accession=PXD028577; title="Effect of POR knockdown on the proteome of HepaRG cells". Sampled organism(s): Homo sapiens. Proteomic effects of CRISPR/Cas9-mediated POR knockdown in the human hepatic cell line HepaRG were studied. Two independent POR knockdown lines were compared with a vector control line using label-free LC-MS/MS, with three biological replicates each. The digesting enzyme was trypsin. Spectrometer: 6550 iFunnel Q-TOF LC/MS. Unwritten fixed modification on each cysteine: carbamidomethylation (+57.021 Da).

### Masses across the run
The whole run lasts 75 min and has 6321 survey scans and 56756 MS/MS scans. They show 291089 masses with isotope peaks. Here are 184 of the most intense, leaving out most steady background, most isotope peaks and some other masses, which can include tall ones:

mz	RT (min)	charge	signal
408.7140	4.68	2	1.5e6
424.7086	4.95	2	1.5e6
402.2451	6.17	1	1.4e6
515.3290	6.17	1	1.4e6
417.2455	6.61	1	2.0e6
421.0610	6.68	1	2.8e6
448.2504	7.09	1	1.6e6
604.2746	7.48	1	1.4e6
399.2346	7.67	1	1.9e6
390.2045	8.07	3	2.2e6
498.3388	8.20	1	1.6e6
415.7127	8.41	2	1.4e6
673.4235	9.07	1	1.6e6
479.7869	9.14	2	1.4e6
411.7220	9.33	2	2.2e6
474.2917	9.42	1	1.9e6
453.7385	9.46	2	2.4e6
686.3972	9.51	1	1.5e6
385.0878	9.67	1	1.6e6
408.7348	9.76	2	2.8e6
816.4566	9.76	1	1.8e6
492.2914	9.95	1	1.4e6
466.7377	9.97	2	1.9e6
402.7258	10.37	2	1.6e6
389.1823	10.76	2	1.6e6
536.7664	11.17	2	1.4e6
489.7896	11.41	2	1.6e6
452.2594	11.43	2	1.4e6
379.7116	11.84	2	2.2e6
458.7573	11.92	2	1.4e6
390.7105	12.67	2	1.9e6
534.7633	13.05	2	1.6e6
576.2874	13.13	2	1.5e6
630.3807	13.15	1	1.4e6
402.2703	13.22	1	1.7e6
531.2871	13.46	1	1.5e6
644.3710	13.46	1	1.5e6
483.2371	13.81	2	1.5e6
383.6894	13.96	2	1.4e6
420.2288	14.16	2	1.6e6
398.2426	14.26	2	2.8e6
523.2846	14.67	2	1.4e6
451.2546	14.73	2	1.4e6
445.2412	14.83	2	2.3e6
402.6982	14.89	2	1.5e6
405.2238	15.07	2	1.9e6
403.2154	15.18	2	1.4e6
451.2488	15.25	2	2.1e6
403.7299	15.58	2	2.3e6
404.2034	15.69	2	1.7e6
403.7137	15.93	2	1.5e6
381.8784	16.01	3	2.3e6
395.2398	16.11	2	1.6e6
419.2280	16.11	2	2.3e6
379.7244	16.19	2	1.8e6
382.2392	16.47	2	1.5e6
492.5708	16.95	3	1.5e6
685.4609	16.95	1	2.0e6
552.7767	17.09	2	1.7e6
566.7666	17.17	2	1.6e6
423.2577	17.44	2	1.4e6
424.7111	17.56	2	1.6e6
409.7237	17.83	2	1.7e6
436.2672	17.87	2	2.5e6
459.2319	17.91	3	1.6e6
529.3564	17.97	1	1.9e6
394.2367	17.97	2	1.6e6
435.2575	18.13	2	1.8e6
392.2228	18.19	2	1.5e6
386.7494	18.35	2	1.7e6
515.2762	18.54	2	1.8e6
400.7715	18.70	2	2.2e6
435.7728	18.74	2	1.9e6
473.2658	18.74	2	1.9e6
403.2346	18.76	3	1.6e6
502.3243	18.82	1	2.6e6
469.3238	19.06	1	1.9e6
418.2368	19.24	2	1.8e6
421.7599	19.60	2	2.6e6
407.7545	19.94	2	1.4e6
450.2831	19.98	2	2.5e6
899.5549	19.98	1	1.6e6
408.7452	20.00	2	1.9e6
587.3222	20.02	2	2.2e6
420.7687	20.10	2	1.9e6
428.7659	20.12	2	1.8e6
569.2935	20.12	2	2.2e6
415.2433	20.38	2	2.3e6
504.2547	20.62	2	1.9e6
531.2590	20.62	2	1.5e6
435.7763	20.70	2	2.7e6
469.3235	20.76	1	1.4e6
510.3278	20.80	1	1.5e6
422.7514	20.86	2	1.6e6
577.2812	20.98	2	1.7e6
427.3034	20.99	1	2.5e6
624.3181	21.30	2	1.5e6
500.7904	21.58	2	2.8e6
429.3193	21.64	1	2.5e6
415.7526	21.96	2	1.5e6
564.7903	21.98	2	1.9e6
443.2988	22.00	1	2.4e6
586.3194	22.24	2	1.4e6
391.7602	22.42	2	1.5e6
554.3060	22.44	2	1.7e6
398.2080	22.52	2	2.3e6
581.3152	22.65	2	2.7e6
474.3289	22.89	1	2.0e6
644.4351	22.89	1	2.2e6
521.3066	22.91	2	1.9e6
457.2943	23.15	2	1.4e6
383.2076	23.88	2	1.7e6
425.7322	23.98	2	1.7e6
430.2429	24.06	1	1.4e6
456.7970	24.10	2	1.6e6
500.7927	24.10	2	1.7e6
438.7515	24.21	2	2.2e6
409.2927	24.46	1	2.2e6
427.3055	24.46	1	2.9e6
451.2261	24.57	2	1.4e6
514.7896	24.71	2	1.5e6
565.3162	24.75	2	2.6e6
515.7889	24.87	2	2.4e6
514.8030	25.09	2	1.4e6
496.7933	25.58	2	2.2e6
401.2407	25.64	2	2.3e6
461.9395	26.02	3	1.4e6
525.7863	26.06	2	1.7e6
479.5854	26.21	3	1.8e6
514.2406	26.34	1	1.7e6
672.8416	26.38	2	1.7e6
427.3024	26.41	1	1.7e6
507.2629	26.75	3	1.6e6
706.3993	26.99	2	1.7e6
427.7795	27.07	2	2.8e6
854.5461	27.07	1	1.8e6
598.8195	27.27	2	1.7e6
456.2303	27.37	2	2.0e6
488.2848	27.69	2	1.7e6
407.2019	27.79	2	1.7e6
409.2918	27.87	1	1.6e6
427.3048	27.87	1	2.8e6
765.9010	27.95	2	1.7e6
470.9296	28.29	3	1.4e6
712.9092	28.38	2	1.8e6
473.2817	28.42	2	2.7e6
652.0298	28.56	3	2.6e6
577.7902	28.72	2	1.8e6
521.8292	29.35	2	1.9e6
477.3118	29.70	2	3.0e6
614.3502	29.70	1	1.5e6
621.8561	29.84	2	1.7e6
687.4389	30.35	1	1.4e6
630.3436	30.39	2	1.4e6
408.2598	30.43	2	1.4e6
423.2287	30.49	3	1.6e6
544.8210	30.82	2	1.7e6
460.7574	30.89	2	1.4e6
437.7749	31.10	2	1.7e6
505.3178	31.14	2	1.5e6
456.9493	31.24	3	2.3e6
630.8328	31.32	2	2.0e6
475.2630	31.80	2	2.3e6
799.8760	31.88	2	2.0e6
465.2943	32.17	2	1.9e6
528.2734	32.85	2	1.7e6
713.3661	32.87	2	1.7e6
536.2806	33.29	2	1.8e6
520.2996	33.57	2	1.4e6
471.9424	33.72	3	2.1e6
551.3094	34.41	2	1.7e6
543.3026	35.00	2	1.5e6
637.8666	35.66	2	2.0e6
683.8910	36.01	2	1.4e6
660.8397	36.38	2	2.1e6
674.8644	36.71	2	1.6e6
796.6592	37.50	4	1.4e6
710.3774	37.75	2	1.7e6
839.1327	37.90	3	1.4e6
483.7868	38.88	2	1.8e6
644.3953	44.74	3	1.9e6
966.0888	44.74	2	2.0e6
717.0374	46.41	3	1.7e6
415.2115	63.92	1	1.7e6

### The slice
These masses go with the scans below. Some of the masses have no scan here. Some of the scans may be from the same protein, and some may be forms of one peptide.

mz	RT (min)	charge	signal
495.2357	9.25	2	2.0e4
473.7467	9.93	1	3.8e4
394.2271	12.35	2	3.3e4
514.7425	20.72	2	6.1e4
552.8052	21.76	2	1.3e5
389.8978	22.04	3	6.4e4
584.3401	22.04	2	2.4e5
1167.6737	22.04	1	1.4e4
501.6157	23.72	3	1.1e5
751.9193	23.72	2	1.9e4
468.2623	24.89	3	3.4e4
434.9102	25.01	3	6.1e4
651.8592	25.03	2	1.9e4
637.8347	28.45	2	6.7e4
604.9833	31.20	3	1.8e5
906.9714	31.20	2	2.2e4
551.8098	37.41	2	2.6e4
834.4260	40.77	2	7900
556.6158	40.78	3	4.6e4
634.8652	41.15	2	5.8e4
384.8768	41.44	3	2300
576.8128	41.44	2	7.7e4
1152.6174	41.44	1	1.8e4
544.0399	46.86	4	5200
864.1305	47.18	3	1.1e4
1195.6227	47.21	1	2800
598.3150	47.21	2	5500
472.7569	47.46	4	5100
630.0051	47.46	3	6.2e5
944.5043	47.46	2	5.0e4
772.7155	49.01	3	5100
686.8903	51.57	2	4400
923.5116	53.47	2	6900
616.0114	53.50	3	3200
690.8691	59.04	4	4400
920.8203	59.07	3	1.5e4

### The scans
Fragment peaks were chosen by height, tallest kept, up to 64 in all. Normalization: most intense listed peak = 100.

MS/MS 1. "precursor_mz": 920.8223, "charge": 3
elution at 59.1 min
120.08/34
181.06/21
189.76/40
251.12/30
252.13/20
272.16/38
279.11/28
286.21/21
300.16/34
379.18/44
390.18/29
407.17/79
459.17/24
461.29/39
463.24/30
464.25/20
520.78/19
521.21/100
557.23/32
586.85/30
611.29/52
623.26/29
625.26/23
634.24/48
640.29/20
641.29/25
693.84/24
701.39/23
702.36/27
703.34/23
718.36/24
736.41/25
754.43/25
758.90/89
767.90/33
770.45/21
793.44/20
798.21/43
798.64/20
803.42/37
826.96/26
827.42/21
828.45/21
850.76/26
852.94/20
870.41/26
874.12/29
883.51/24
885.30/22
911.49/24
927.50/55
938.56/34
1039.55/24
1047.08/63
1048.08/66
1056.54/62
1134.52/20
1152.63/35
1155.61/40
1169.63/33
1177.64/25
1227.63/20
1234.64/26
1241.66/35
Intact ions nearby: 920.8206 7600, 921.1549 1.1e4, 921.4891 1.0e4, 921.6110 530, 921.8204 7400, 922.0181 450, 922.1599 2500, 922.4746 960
Proposed peptide: MFQNFPTELLLSLAVEPLTANFHK [very likely, 90%]
Source protein: Gamma-glutamyl hydrolase (GGH, Q92820)
Interpreted peaks:
- immonium F, 120.08
- a2, 251.12
- b2, 279.11
- a3, 379.18
- FQN internal, 390.18
- b3, 407.17
- y8²⁺, 464.25
- b4, 521.21
- y15²⁺, 826.96
- y16²⁺, 883.51
- y8, 927.50
- y19²⁺, 1047.08
- y9, 1056.54
- y10, 1155.61
- y21²⁺, 1177.64
- y22²⁺, 1241.66

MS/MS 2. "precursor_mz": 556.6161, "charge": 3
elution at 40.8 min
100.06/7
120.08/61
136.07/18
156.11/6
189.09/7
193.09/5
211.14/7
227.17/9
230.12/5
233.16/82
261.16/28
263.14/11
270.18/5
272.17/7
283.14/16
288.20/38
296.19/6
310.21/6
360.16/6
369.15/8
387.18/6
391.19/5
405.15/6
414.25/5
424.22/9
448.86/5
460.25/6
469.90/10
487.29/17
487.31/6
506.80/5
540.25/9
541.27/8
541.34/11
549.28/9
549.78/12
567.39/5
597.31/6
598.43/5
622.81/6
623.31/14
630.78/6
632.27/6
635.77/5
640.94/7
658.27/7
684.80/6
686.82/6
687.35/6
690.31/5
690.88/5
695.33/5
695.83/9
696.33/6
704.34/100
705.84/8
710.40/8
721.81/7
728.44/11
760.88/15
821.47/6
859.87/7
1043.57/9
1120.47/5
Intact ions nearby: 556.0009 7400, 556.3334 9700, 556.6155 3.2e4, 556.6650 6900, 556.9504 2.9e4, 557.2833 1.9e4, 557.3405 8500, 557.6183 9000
Proposed peptide: FLYFSNWLHGDLR [near certain, 99%]
Source protein: Methanethiol oxidase (SELENBP1, Q13228)
Interpreted peaks:
- immonium F, 120.08
- immonium Y, 136.07
- a2, 233.16
- b2, 261.16
- y2, 288.20
- b3, 424.22
- y4, 460.25
- y11³⁺, 469.90
- y9²⁺, 549.28
- y9²⁺ M+1, 549.78
- y5, 597.31
- y10²⁺, 622.81
- y11-H2O²⁺, 695.33
- y11-NH3²⁺, 695.83
- y11²⁺, 704.34
- y6, 710.40
- y12²⁺, 760.88

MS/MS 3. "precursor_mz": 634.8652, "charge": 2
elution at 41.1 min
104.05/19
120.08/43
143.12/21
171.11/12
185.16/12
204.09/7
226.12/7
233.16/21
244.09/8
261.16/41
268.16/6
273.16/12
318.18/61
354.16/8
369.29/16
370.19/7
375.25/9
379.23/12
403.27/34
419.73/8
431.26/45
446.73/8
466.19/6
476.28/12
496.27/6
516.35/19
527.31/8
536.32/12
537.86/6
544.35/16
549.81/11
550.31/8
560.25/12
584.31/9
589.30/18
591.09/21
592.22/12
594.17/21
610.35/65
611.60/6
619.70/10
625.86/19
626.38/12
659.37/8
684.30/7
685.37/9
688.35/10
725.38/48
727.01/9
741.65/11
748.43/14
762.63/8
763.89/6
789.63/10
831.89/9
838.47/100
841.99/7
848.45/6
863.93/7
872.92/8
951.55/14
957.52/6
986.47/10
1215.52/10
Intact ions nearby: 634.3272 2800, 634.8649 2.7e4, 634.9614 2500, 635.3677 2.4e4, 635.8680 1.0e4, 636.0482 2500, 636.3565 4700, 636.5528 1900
Proposed peptide: GLFIIDPN(-nh3)GVIK [long shot, 35%]
Source protein: Thioredoxin-dependent peroxide reductase, mitochondrial (PRDX3, P30048), if the peptide is right
Interpreted peaks:
- immonium F, 120.08
- a2, 143.12
- b2, 171.11
- LF-CO internal, 233.16
- LF internal, 261.16
- b3, 318.18
- a4, 403.27
- y8²⁺, 419.73
- b4, 431.26
- y9²⁺, 476.28
- y5-NH3, 496.27
- a5, 516.35
- b5, 544.35
- y10²⁺, 549.81
- y6, 610.35
- parent-H2O²⁺, 625.86
- b6, 659.37
- y7, 725.38
- y8, 838.47
- y9, 951.55

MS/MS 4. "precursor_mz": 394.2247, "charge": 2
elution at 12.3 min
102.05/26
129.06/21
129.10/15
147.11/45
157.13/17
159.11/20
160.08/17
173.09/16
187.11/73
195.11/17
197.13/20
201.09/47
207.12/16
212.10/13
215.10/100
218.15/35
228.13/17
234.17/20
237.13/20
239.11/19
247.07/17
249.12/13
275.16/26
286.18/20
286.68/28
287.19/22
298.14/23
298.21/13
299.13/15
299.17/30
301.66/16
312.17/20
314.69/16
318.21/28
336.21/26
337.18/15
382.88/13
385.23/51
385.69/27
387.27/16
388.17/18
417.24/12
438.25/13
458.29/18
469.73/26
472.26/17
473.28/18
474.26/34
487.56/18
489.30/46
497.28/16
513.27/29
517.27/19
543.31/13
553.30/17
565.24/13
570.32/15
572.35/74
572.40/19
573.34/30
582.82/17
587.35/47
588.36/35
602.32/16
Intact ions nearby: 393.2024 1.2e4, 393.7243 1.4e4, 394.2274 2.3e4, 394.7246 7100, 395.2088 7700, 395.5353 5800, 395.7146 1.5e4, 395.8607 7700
Proposed peptide: GKQAAQGK [likely, 80%]; else GAGQAKQK [long shot, 15%]
Source protein: RNA-binding protein 41 (RBM41, Q96IZ5), if the peptide is right
Interpreted peaks (best match):
- y1-H2O, 129.10
- y1, 147.11
- y2-NH3, 187.11
- y6²⁺, 301.66
- y5, 474.26
- y6, 602.32
Probably co-isolated: AGAVSALAK/2 at m/z 394.24, with b2 129.06, y2 218.15, b4 299.17, y5 489.30, b7 570.32, y6 588.36

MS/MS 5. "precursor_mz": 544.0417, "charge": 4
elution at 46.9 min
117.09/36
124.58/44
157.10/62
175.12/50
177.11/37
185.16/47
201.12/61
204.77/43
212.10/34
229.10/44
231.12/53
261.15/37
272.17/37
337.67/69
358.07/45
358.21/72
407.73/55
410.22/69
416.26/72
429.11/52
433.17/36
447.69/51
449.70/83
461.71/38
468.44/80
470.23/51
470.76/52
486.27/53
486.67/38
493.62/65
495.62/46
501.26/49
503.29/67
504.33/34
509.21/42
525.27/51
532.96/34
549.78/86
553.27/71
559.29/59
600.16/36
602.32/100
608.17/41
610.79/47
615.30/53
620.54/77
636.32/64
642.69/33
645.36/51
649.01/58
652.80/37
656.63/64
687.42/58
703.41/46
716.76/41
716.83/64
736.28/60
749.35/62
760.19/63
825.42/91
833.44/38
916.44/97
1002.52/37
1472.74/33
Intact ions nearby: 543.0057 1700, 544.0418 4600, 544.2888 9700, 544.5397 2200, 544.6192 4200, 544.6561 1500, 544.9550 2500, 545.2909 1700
Proposed peptide: not identified

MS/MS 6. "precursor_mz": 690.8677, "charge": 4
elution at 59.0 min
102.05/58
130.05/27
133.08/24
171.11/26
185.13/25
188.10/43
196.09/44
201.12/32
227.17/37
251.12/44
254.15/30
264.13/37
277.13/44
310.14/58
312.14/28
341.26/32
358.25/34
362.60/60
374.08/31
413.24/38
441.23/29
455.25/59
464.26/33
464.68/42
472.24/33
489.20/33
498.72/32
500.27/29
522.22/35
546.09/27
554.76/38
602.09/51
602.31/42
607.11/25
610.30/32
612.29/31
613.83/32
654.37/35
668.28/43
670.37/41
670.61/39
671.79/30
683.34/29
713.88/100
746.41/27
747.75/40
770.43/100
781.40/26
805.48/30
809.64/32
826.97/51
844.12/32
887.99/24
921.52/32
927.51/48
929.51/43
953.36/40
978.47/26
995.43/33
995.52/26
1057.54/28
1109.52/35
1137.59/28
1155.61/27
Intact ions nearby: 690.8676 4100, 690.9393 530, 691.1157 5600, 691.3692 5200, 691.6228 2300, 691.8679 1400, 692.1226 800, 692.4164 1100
Same neutral mass as scan 1, at another charge and at about the same time. The peaks in common include that scan's y8, y10 and y15²⁺.
Proposed peptide: MFQNFPTELLLSLAVEPLTANFHK [very likely, 90%]
Source protein: Gamma-glutamyl hydrolase (GGH, Q92820)
Interpreted peaks:
- immonium E, 102.05
- a2, 251.12
- LAVE internal, 413.24
- PTEL internal, 441.23
- y8-H2O²⁺, 455.25
- y8²⁺, 464.26
- y11²⁺, 613.83
- b5, 668.28
- y12²⁺, 670.37
- y13²⁺, 713.88
- y14²⁺, 770.43
- y15²⁺, 826.97
- y8, 927.51
- b8, 995.43
- y10-H2O, 1137.59
- y10, 1155.61

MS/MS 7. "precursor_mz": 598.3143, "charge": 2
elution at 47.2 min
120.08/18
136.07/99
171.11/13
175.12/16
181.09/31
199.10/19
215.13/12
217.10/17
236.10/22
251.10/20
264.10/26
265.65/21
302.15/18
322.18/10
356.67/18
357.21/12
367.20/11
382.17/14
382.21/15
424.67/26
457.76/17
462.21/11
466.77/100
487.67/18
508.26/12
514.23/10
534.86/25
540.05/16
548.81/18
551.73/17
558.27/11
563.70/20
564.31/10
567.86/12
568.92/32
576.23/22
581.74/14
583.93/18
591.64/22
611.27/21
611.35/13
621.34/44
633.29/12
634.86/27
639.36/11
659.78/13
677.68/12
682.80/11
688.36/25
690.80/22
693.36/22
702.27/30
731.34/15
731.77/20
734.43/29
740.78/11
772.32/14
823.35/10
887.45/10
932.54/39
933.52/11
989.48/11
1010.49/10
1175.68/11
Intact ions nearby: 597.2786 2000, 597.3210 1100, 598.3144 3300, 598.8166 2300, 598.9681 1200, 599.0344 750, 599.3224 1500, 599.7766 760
Proposed peptide: (carb)-GYPTLLWFR [very likely, 85%]
Source protein: Thioredoxin domain-containing protein 5 (TXNDC5, Q8NBS9)
Interpreted peaks:
- immonium F, 120.08
- immonium Y, 136.07
- y1, 175.12
- a2, 236.10
- b2, 264.10
- y2, 322.18
- y7-H2O²⁺, 457.76
- b4, 462.21
- y7²⁺, 466.77
- y3, 508.26
- PTLLW internal, 611.35
- y4, 621.34
- b6, 688.36
- y5, 734.43
- y7, 932.54

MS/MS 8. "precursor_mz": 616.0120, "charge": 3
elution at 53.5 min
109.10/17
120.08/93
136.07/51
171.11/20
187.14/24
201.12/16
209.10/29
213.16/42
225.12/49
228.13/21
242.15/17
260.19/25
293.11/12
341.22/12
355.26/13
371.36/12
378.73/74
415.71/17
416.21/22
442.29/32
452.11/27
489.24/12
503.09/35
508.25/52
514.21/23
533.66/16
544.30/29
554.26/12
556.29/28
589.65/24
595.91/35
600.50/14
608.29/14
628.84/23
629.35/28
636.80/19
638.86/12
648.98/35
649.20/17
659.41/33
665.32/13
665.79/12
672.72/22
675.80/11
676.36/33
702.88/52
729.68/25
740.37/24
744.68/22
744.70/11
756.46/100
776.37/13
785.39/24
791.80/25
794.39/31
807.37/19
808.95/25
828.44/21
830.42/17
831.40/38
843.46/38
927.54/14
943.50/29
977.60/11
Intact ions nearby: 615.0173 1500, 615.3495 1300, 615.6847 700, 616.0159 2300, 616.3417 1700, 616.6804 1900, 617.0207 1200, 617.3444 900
Proposed peptide: LGFFTTYFLPLANTLK [very likely, 90%]
Source protein: RRP12-like protein (RRP12, Q5JTH9)
Interpreted peaks:
- immonium F, 120.08
- immonium Y, 136.07
- b2, 171.11
- y2, 260.19
- y7²⁺, 378.73
- y6, 659.41
- y7, 756.46
- b7, 830.42

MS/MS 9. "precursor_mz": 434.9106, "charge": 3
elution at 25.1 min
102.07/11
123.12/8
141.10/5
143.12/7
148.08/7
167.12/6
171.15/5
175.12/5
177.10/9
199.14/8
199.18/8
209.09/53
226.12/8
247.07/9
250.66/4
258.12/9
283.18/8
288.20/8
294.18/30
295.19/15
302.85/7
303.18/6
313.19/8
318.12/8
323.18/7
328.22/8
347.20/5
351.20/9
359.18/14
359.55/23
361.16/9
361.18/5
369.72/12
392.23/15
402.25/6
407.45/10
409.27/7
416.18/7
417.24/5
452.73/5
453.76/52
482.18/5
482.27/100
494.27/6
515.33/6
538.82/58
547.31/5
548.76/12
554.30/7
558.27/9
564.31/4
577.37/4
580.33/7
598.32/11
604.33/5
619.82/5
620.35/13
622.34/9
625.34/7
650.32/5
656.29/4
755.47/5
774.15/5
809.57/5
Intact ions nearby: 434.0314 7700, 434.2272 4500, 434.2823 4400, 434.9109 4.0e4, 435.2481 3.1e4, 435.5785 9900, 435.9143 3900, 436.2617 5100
Proposed peptide: EPLGPALAHELR [near certain, 99%]
Source protein: Methanethiol oxidase (SELENBP1, Q13228)
Interpreted peaks:
- y1, 175.12
- b2-H2O, 209.09
- GPA internal, 226.12
- y2, 288.20
- y10³⁺, 359.55
- y6²⁺, 369.72
- y3, 417.24
- y8²⁺, 453.76
- y9²⁺, 482.27
- b5, 494.27
- y10²⁺, 538.82
- y4, 554.30
- y5, 625.34

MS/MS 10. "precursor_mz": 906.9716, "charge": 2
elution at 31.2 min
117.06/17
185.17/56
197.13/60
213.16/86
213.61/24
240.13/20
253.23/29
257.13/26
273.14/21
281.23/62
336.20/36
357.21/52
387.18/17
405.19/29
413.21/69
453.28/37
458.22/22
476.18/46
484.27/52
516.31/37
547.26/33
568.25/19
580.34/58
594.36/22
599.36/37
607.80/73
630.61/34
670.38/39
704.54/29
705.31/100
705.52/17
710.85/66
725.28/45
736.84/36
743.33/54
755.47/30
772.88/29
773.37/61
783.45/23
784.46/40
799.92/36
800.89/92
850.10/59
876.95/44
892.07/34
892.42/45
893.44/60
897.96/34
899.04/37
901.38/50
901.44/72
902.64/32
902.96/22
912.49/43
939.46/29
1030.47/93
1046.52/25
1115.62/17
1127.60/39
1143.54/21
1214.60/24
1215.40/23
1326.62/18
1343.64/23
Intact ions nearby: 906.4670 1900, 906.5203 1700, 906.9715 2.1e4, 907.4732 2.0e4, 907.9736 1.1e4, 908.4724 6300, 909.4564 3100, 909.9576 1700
Proposed peptide: VLGSLEALEPVHYEEK [near certain, 99%]
Source protein: Amine oxidase [flavin-containing] B (MAOB, P27338)
Interpreted peaks:
- a2, 185.17
- b2, 213.16
- b4, 357.21
- y3-H2O, 387.18
- y3, 405.19
- y4, 568.25
- y10²⁺, 607.80
- b7, 670.38
- y5, 705.31
- b8, 783.45
- y14²⁺, 800.89
- parent-H2O²⁺, 897.96
- y7, 901.44
- b9, 912.49
- y8, 1030.47
- y9, 1143.54
- y10, 1214.60
- y11-NH3, 1326.62
- y11, 1343.64

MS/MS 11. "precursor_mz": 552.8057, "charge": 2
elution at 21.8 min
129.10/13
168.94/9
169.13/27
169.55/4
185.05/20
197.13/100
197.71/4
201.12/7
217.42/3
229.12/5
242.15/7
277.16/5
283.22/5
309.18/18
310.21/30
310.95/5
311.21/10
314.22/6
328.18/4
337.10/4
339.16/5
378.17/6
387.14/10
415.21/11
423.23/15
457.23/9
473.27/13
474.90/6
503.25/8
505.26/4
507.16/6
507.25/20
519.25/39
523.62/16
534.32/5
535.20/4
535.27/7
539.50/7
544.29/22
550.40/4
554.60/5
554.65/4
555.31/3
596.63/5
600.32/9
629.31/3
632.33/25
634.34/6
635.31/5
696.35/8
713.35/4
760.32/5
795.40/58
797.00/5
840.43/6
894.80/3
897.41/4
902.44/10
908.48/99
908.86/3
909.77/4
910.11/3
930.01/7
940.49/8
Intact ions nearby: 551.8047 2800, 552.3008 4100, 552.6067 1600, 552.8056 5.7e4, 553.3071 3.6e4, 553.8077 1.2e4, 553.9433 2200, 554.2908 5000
Proposed peptide: PVIYIDQTR [very likely, 95%]
Source protein: Amine oxidase [flavin-containing] B (MAOB, P27338)
Interpreted peaks:
- a2, 169.13
- b2, 197.13
- ID-CO internal, 201.12
- ID internal, 229.12
- IY internal, 277.16
- b3, 310.21
- b4, 473.27
- IYID internal, 505.26
- y4, 519.25
- parent-NH3²⁺, 544.29
- y5, 632.33
- y6, 795.40
- y7, 908.48

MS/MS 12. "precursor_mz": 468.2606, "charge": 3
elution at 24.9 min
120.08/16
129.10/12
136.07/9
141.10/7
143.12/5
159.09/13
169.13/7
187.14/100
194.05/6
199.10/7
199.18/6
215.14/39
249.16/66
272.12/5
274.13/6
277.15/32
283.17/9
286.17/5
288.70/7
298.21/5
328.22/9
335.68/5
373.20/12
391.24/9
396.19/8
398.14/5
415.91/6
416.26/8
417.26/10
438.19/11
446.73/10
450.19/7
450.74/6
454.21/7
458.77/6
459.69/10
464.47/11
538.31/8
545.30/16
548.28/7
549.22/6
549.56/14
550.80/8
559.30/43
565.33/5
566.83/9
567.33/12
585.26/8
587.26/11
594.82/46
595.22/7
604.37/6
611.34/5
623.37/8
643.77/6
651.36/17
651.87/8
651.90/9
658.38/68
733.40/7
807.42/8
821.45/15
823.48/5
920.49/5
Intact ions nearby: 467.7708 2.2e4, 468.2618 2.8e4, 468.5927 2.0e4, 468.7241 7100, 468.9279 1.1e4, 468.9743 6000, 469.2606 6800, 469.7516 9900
Proposed peptide: TLAPTWEELSKK [very likely, 90%]
Source protein: Thioredoxin domain-containing protein 5 (TXNDC5, Q8NBS9)
Interpreted peaks:
- y1-H2O, 129.10
- immonium W, 159.09
- a2, 187.14
- b2, 215.14
- y9²⁺, 559.30
- y10²⁺, 594.82
- y5, 604.37
- y11²⁺, 651.36

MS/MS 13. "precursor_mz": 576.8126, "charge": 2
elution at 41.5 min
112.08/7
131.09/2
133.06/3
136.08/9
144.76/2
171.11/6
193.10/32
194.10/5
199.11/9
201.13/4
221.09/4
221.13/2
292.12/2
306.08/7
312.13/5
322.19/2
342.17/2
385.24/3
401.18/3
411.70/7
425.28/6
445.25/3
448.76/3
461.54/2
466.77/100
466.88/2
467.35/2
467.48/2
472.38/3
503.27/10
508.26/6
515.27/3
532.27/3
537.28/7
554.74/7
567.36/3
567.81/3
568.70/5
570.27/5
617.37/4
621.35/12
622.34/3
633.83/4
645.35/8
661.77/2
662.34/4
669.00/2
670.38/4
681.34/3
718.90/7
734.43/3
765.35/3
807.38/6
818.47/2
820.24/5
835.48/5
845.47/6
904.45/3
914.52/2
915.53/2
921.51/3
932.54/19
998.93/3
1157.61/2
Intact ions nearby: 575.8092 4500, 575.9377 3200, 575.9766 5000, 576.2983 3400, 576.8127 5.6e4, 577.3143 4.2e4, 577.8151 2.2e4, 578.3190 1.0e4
Compared with scan 7, the neutral mass is about 43.00 Da lighter. Recurring here: scan 7's y2, y3, y4, y5, y7 and y7²⁺. Moved by the same mass: that scan's b2 to 221.09, b6 to 645.35.
Proposed peptide: GYPTLLWFR [near certain, 99%]
Source protein: Thioredoxin domain-containing protein 5 (TXNDC5, Q8NBS9)
Interpreted peaks:
- immonium Y, 136.08
- a2, 193.10
- a2 M+1, 194.10
- PT internal, 199.11
- b2, 221.09
- y2, 322.19
- b4-H2O, 401.18
- PTLL internal, 425.28
- y7²⁺, 466.77
- y3, 508.26
- b5, 532.27
- parent-H2O²⁺, 567.81
- y4, 621.35
- b6, 645.35
- y5, 734.43
- y6-NH3, 818.47
- y6, 835.48
- y7-H2O, 914.52
- y7, 932.54

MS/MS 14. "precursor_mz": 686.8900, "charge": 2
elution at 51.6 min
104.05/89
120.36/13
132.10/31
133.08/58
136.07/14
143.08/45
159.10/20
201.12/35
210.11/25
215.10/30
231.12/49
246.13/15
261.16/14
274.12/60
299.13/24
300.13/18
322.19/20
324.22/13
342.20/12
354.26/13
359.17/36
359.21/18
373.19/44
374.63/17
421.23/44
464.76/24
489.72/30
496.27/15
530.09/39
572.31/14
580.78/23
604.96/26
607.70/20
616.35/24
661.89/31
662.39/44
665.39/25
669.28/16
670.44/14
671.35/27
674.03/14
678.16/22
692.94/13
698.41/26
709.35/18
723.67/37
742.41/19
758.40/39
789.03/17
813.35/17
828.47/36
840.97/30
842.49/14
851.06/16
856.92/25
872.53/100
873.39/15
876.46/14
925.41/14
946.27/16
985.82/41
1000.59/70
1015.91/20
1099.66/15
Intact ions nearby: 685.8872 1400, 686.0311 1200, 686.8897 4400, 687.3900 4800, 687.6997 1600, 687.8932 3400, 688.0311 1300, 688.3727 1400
Proposed peptide: (carb)-VMVQPINLIFR [very likely, 85%]
Source protein: Small nuclear ribonucleoprotein E (SNRPE, P62304)
Interpreted peaks:
- immonium M, 104.05
- b1, 143.08
- a2, 246.13
- b2, 274.12
- y2, 322.19
- MVQ internal, 359.17
- b3, 373.19
- y5, 662.39
- y7, 872.53
- y8, 1000.59
- y9, 1099.66

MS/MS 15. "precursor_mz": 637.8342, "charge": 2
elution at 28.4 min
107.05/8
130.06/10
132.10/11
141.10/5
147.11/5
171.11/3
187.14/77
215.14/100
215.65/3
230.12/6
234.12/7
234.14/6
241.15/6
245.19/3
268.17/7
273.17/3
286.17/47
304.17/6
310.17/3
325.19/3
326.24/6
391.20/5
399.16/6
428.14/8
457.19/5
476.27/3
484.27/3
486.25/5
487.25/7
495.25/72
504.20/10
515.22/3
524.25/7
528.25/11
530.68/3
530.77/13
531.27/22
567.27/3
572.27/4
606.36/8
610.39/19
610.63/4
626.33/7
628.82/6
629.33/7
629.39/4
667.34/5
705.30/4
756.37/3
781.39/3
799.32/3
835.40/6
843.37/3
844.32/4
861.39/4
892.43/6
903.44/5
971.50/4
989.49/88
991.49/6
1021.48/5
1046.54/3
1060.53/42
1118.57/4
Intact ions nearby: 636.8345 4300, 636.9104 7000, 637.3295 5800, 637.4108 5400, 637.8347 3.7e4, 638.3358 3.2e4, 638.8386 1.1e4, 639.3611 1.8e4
Against scan 12, this peptide measures about 128.11 Da lighter. Shared peaks include that scan's b2. Shifted by that mass, divided by the ion's charge: that scan's y5 to 476.27 (y4 here), y9²⁺ to 495.25 (y8²⁺ here), y10²⁺ to 530.77 (y9²⁺ here).
Proposed peptide: TLAPTWEELSK [near certain, 99%]
Source protein: Thioredoxin domain-containing protein 5 (TXNDC5, Q8NBS9)
Interpreted peaks:
- y1, 147.11
- a2, 187.14
- b2, 215.14
- y2, 234.14
- b3-H2O, 268.17
- b3, 286.17
- y4, 476.27
- b5, 484.27
- y8-H2O²⁺, 486.25
- y8²⁺, 495.25
- y9²⁺, 530.77
- parent-H2O²⁺, 628.82
- b7-H2O, 781.39
- y7, 892.43
- y8, 989.49
- y9, 1060.53

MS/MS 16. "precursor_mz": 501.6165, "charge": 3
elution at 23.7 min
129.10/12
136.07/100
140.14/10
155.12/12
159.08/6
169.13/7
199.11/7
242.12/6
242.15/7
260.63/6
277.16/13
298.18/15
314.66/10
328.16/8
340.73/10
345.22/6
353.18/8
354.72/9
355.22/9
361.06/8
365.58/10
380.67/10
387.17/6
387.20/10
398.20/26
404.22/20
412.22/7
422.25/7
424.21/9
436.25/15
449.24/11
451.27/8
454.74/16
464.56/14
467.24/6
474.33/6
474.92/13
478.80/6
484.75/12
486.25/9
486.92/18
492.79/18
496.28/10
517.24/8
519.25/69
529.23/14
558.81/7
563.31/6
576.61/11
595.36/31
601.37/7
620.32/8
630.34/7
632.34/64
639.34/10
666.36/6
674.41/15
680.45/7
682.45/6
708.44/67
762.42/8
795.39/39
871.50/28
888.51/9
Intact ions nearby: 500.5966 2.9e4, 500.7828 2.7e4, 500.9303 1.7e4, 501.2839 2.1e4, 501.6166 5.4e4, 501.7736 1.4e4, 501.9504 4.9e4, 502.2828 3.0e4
Compared with scan 11, this peptide measures about 398.23 Da heavier. The peaks in common include scan 11's y4, y5 and y6. Shifted by that mass: that scan's b2 to 595.36 (b5 here), b3 to 708.44 (b6 here), b4 to 871.50 (b7 here).
Proposed peptide: LERPVIYIDQTR [very likely, 90%]
Source protein: Amine oxidase [flavin-containing] B (MAOB, P27338)
Interpreted peaks:
- immonium Y, 136.07
- b5²⁺, 298.18
- b6²⁺, 354.72
- y3-NH3, 387.20
- y6²⁺, 398.20
- y3, 404.22
- b7²⁺, 436.25
- y7²⁺, 454.74
- b8²⁺, 492.79
- b4, 496.28
- y4, 519.25
- b5, 595.36
- y5, 632.34
- b6, 708.44
- y6, 795.39
- b7, 871.50

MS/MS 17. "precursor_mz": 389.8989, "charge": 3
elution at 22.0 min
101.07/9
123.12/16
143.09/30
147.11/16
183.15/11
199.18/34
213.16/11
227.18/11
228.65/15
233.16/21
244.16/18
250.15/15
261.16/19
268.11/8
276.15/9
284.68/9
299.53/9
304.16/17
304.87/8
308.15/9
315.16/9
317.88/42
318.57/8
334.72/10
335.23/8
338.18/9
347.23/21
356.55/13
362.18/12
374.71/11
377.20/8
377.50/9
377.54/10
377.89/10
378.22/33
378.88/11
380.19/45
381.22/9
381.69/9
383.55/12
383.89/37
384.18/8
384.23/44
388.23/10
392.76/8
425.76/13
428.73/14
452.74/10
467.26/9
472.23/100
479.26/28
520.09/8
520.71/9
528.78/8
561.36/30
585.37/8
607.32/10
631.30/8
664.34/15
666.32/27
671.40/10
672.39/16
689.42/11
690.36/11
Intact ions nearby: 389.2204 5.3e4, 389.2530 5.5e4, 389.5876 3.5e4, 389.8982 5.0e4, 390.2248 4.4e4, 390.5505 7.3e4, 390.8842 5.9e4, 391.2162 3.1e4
Proposed peptide: HEIVQTLSLK [very likely, 90%]
Source protein: Methanethiol oxidase (SELENBP1, Q13228)
Interpreted peaks:
- immonium Q, 101.07
- y1, 147.11
- b5²⁺, 304.16
- y3, 347.23
- b3-H2O, 362.18
- b3, 380.19
- parent-H2O³⁺, 383.89
- parent-H2O³⁺ M+1, 384.23
- b4, 479.26
- y5, 561.36
- b5, 607.32
- y6-H2O, 671.40
- y6-NH3, 672.39
- y6, 689.42
- b6-H2O, 690.36

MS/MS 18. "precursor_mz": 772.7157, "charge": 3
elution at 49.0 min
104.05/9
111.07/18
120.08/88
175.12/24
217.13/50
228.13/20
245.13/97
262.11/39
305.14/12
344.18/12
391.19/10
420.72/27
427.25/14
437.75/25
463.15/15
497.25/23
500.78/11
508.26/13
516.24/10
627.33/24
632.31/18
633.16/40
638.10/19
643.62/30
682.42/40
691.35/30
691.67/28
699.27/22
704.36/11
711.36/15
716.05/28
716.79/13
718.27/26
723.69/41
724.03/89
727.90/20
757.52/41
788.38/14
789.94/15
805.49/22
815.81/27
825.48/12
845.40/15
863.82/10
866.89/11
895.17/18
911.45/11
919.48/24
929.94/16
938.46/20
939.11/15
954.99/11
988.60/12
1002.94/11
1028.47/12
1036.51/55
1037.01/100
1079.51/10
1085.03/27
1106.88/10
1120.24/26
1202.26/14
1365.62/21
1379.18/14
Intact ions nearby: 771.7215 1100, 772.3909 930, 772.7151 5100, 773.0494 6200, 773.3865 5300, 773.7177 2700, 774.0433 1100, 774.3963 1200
Proposed peptide: FPPVWNPITYLDHNNFWR [very likely, 90%]
Source protein: Amine oxidase [flavin-containing] B (MAOB, P27338)
Interpreted peaks:
- immonium F, 120.08
- y1, 175.12
- a2, 217.13
- b2, 245.13
- PVWN internal, 497.25
- y3, 508.26
- b5, 627.33
- y12²⁺, 788.38
- y13²⁺, 845.40
- y14-NH3²⁺, 929.94
- y16²⁺, 1036.51
- y16²⁺ M+1, 1037.01
- y17²⁺, 1085.03
- y10, 1365.62

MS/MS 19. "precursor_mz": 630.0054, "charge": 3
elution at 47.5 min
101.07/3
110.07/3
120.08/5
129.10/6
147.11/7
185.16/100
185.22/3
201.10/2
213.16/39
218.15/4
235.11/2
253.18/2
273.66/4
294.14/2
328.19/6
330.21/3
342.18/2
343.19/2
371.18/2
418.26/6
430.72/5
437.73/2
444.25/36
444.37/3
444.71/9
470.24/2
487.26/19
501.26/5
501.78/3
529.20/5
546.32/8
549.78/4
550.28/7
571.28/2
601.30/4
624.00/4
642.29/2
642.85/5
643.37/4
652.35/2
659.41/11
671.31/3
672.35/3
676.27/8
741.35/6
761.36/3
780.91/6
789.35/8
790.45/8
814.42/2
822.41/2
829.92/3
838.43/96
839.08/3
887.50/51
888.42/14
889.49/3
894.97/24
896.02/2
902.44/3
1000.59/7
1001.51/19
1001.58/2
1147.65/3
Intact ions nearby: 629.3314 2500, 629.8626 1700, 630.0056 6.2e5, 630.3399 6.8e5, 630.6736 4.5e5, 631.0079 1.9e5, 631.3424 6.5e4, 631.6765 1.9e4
Proposed peptide: VLDFEHFLPMLQTVAK [near certain, 99%]
Source protein: Myosin light polypeptide 6 (MYL6, P60660)
Interpreted peaks:
- immonium Q, 101.07
- immonium H, 110.07
- immonium F, 120.08
- y1-H2O, 129.10
- y1, 147.11
- a2, 185.16
- b2, 213.16
- y2, 218.15
- y5²⁺, 273.66
- b3, 328.19
- y6²⁺, 330.21
- LPM internal, 342.18
- b6²⁺, 371.18
- y4, 418.26
- y8²⁺, 444.25
- b7²⁺, 444.71
- PMLQ internal, 470.24
- b8²⁺, 501.26
- DFEH internal, 529.20
- y5, 546.32
- b9²⁺, 549.78
- parent-H2O³⁺, 624.00
- y11²⁺, 642.85
- y6, 659.41
- b6, 741.35
- y13²⁺, 780.91
- y7, 790.45
- y14-NH3²⁺, 829.92
- y14²⁺, 838.43
- y8, 887.50
- b7, 888.42
- y15²⁺, 894.97
- y9, 1000.59
- b8, 1001.51
- y10, 1147.65

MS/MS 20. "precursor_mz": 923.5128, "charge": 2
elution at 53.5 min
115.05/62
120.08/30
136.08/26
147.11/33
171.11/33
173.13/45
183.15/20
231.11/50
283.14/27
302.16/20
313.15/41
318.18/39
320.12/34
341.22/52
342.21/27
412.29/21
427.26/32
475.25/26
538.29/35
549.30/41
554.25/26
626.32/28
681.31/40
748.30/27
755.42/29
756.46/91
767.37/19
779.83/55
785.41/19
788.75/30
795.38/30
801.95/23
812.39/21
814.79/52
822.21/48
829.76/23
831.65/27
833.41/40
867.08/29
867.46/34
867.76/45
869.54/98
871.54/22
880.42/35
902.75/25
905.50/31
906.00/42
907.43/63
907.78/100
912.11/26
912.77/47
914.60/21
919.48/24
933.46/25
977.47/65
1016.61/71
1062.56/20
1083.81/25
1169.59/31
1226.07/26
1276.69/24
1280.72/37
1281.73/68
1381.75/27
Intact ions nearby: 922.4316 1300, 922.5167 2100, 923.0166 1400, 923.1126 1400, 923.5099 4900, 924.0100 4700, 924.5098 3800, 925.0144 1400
Proposed peptide: LGFFTTYFLPLANTLK [near certain, 99%]
Source protein: RRP12-like protein (RRP12, Q5JTH9)
Interpreted peaks:
- immonium F, 120.08
- immonium Y, 136.08
- y1, 147.11
- b2, 171.11
- b3, 318.18
- y7, 756.46
- b7-H2O, 812.39
- y8, 869.54
- b8, 977.47
- y9, 1016.61
- b10-H2O, 1169.59
- y11, 1280.72
- y12, 1381.75

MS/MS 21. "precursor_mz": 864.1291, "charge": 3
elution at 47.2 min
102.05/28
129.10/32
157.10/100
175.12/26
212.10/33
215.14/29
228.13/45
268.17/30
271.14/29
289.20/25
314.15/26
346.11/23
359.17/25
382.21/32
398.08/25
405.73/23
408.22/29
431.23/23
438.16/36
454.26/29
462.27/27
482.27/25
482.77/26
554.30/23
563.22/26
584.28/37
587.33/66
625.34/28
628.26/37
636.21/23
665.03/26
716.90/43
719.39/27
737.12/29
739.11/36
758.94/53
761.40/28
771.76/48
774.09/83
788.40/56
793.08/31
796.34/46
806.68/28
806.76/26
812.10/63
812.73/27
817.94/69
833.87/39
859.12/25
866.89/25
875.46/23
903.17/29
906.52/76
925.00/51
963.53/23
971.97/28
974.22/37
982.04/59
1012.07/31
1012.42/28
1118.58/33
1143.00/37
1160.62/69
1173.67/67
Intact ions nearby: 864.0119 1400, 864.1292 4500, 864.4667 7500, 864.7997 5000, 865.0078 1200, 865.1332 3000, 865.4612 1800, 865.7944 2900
Against scan 9, the neutral mass is about 1287.66 Da heavier. The peaks in common include scan 9's y1, y4, y5 and y9²⁺.
Proposed peptide: (carb)-LNPNFLVDFGKEPLGPALAHELR [likely, 75%]
Source protein: Methanethiol oxidase (SELENBP1, Q13228), if the peptide is right
Interpreted peaks:
- immonium E, 102.05
- a1, 129.10
- b1, 157.10
- y1, 175.12
- PLG internal, 268.17
- b2, 271.14
- PNF internal, 359.17
- y9²⁺, 482.27
- y9²⁺ M+1, 482.77
- y4, 554.30
- y11²⁺, 587.33
- y5, 625.34
- y22³⁺, 812.10
- y15²⁺, 817.94
- y16²⁺, 875.46
- y8, 906.52
- y17²⁺, 925.00
- y9, 963.53
- y21²⁺, 1160.62
- y11, 1173.67

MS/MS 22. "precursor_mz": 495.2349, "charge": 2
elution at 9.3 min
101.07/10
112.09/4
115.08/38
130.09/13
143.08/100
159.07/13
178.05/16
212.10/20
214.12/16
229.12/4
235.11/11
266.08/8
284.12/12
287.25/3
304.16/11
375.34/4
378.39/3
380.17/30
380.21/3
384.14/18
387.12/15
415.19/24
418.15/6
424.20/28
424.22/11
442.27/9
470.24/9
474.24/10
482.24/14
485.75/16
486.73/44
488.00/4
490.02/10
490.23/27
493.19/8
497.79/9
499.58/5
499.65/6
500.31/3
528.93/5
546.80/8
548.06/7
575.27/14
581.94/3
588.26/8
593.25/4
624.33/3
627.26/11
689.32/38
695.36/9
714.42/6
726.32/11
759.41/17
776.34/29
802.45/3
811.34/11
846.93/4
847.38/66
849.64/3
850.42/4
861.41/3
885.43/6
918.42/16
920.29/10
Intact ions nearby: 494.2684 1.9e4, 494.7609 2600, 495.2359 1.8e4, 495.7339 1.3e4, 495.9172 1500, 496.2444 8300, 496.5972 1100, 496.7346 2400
Proposed peptide: AAASTDYYK [very likely, 90%]
Source protein: Pyruvate dehydrogenase E1 component subunit alpha, somatic form, mitochondrial (PDHA1, P08559)
Interpreted peaks:
- a2, 115.08
- y1-NH3, 130.09
- b2, 143.08
- b3, 214.12
- y6-NH3²⁺, 380.17
- y7-H2O²⁺, 415.19
- y7²⁺, 424.20
- y4, 588.26
- y5, 689.32
- y6, 776.34
- y7, 847.38
- y8, 918.42

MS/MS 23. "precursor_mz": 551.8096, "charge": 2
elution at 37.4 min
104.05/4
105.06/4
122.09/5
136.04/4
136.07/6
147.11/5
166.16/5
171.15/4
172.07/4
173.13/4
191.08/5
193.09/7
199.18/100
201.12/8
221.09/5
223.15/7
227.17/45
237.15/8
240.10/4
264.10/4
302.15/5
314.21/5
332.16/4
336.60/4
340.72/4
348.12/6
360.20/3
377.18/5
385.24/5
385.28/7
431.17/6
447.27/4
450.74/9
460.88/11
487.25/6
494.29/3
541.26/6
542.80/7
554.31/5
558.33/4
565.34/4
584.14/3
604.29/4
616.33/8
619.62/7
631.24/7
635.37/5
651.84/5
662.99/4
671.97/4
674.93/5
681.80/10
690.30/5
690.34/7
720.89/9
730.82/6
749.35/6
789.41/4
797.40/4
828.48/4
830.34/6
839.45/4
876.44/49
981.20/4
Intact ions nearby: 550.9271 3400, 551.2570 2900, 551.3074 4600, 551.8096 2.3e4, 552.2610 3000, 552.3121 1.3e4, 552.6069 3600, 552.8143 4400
Proposed peptide: LISVEDLWK [near certain, 98%]
Source protein: Stromal interaction molecule 1 (STIM1, Q13586)
Interpreted peaks:
- y1, 147.11
- a2, 199.18
- IS internal, 201.12
- b2, 227.17
- b3, 314.21
- parent-H2O²⁺, 542.80
- y5, 690.34
- y6, 789.41
- y7, 876.44

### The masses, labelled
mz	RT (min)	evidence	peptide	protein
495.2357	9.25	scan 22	AAASTDYYK	PDHA1
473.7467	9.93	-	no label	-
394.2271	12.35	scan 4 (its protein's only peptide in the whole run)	GKQAAQGK (uncertain)	RBM41, if the peptide is right (rests on one peptide)
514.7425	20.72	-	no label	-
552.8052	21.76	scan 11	PVIYIDQTR	MAOB
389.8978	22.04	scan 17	HEIVQTLSLK	SELENBP1
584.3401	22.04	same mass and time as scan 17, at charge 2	HEIVQTLSLK	SELENBP1
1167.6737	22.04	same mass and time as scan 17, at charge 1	HEIVQTLSLK	SELENBP1
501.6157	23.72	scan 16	LERPVIYIDQTR	MAOB
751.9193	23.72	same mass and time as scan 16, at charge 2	LERPVIYIDQTR	MAOB
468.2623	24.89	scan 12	TLAPTWEELSKK	TXNDC5
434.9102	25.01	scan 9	EPLGPALAHELR	SELENBP1
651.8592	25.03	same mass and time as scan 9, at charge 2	EPLGPALAHELR	SELENBP1
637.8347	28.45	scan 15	TLAPTWEELSK	TXNDC5
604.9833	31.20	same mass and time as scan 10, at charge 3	VLGSLEALEPVHYEEK	MAOB
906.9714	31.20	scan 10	VLGSLEALEPVHYEEK	MAOB
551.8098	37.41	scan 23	LISVEDLWK	STIM1
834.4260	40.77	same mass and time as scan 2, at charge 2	FLYFSNWLHGDLR	SELENBP1
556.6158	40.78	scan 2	FLYFSNWLHGDLR	SELENBP1
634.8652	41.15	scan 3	GLFIIDPN(-nh3)GVIK (only a guess)	PRDX3, if the peptide is right
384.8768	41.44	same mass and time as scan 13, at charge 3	GYPTLLWFR	TXNDC5
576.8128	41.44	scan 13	GYPTLLWFR	TXNDC5
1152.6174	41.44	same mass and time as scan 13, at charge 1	GYPTLLWFR	TXNDC5
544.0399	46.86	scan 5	no label	-
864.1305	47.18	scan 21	(carb)-LNPNFLVDFGKEPLGPALAHELR (uncertain)	SELENBP1, if the peptide is right
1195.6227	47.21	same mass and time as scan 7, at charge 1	(carb)-GYPTLLWFR	TXNDC5
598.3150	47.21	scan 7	(carb)-GYPTLLWFR	TXNDC5
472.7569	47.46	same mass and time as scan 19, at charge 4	VLDFEHFLPMLQTVAK	MYL6
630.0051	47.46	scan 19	VLDFEHFLPMLQTVAK	MYL6
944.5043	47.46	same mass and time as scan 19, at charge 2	VLDFEHFLPMLQTVAK	MYL6
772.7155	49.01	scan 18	FPPVWNPITYLDHNNFWR	MAOB
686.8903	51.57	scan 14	(carb)-VMVQPINLIFR	SNRPE
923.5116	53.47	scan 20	LGFFTTYFLPLANTLK	RRP12
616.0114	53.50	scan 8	LGFFTTYFLPLANTLK	RRP12
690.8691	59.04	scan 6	MFQNFPTELLLSLAVEPLTANFHK	GGH
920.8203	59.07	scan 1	MFQNFPTELLLSLAVEPLTANFHK	GGH

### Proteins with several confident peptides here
- Scans 2, 9 and 17: 3 peptides of Methanethiol oxidase (SELENBP1, Q13228). These scans cover residues 236-245, 321-333 and 449-460 of its 472 residues. Scan 21 may belong here too.
- Scans 7, 12, 13 and 15: 3 peptides of Thioredoxin domain-containing protein 5 (TXNDC5, Q8NBS9). These scans cover residues 261-269 and 355-366 of its 432 residues.
- Scans 10, 11, 16 and 18: 4 peptides of Amine oxidase [flavin-containing] B (MAOB, P27338). These scans cover residues 103-120, 231-242 and 371-386 of its 520 residues.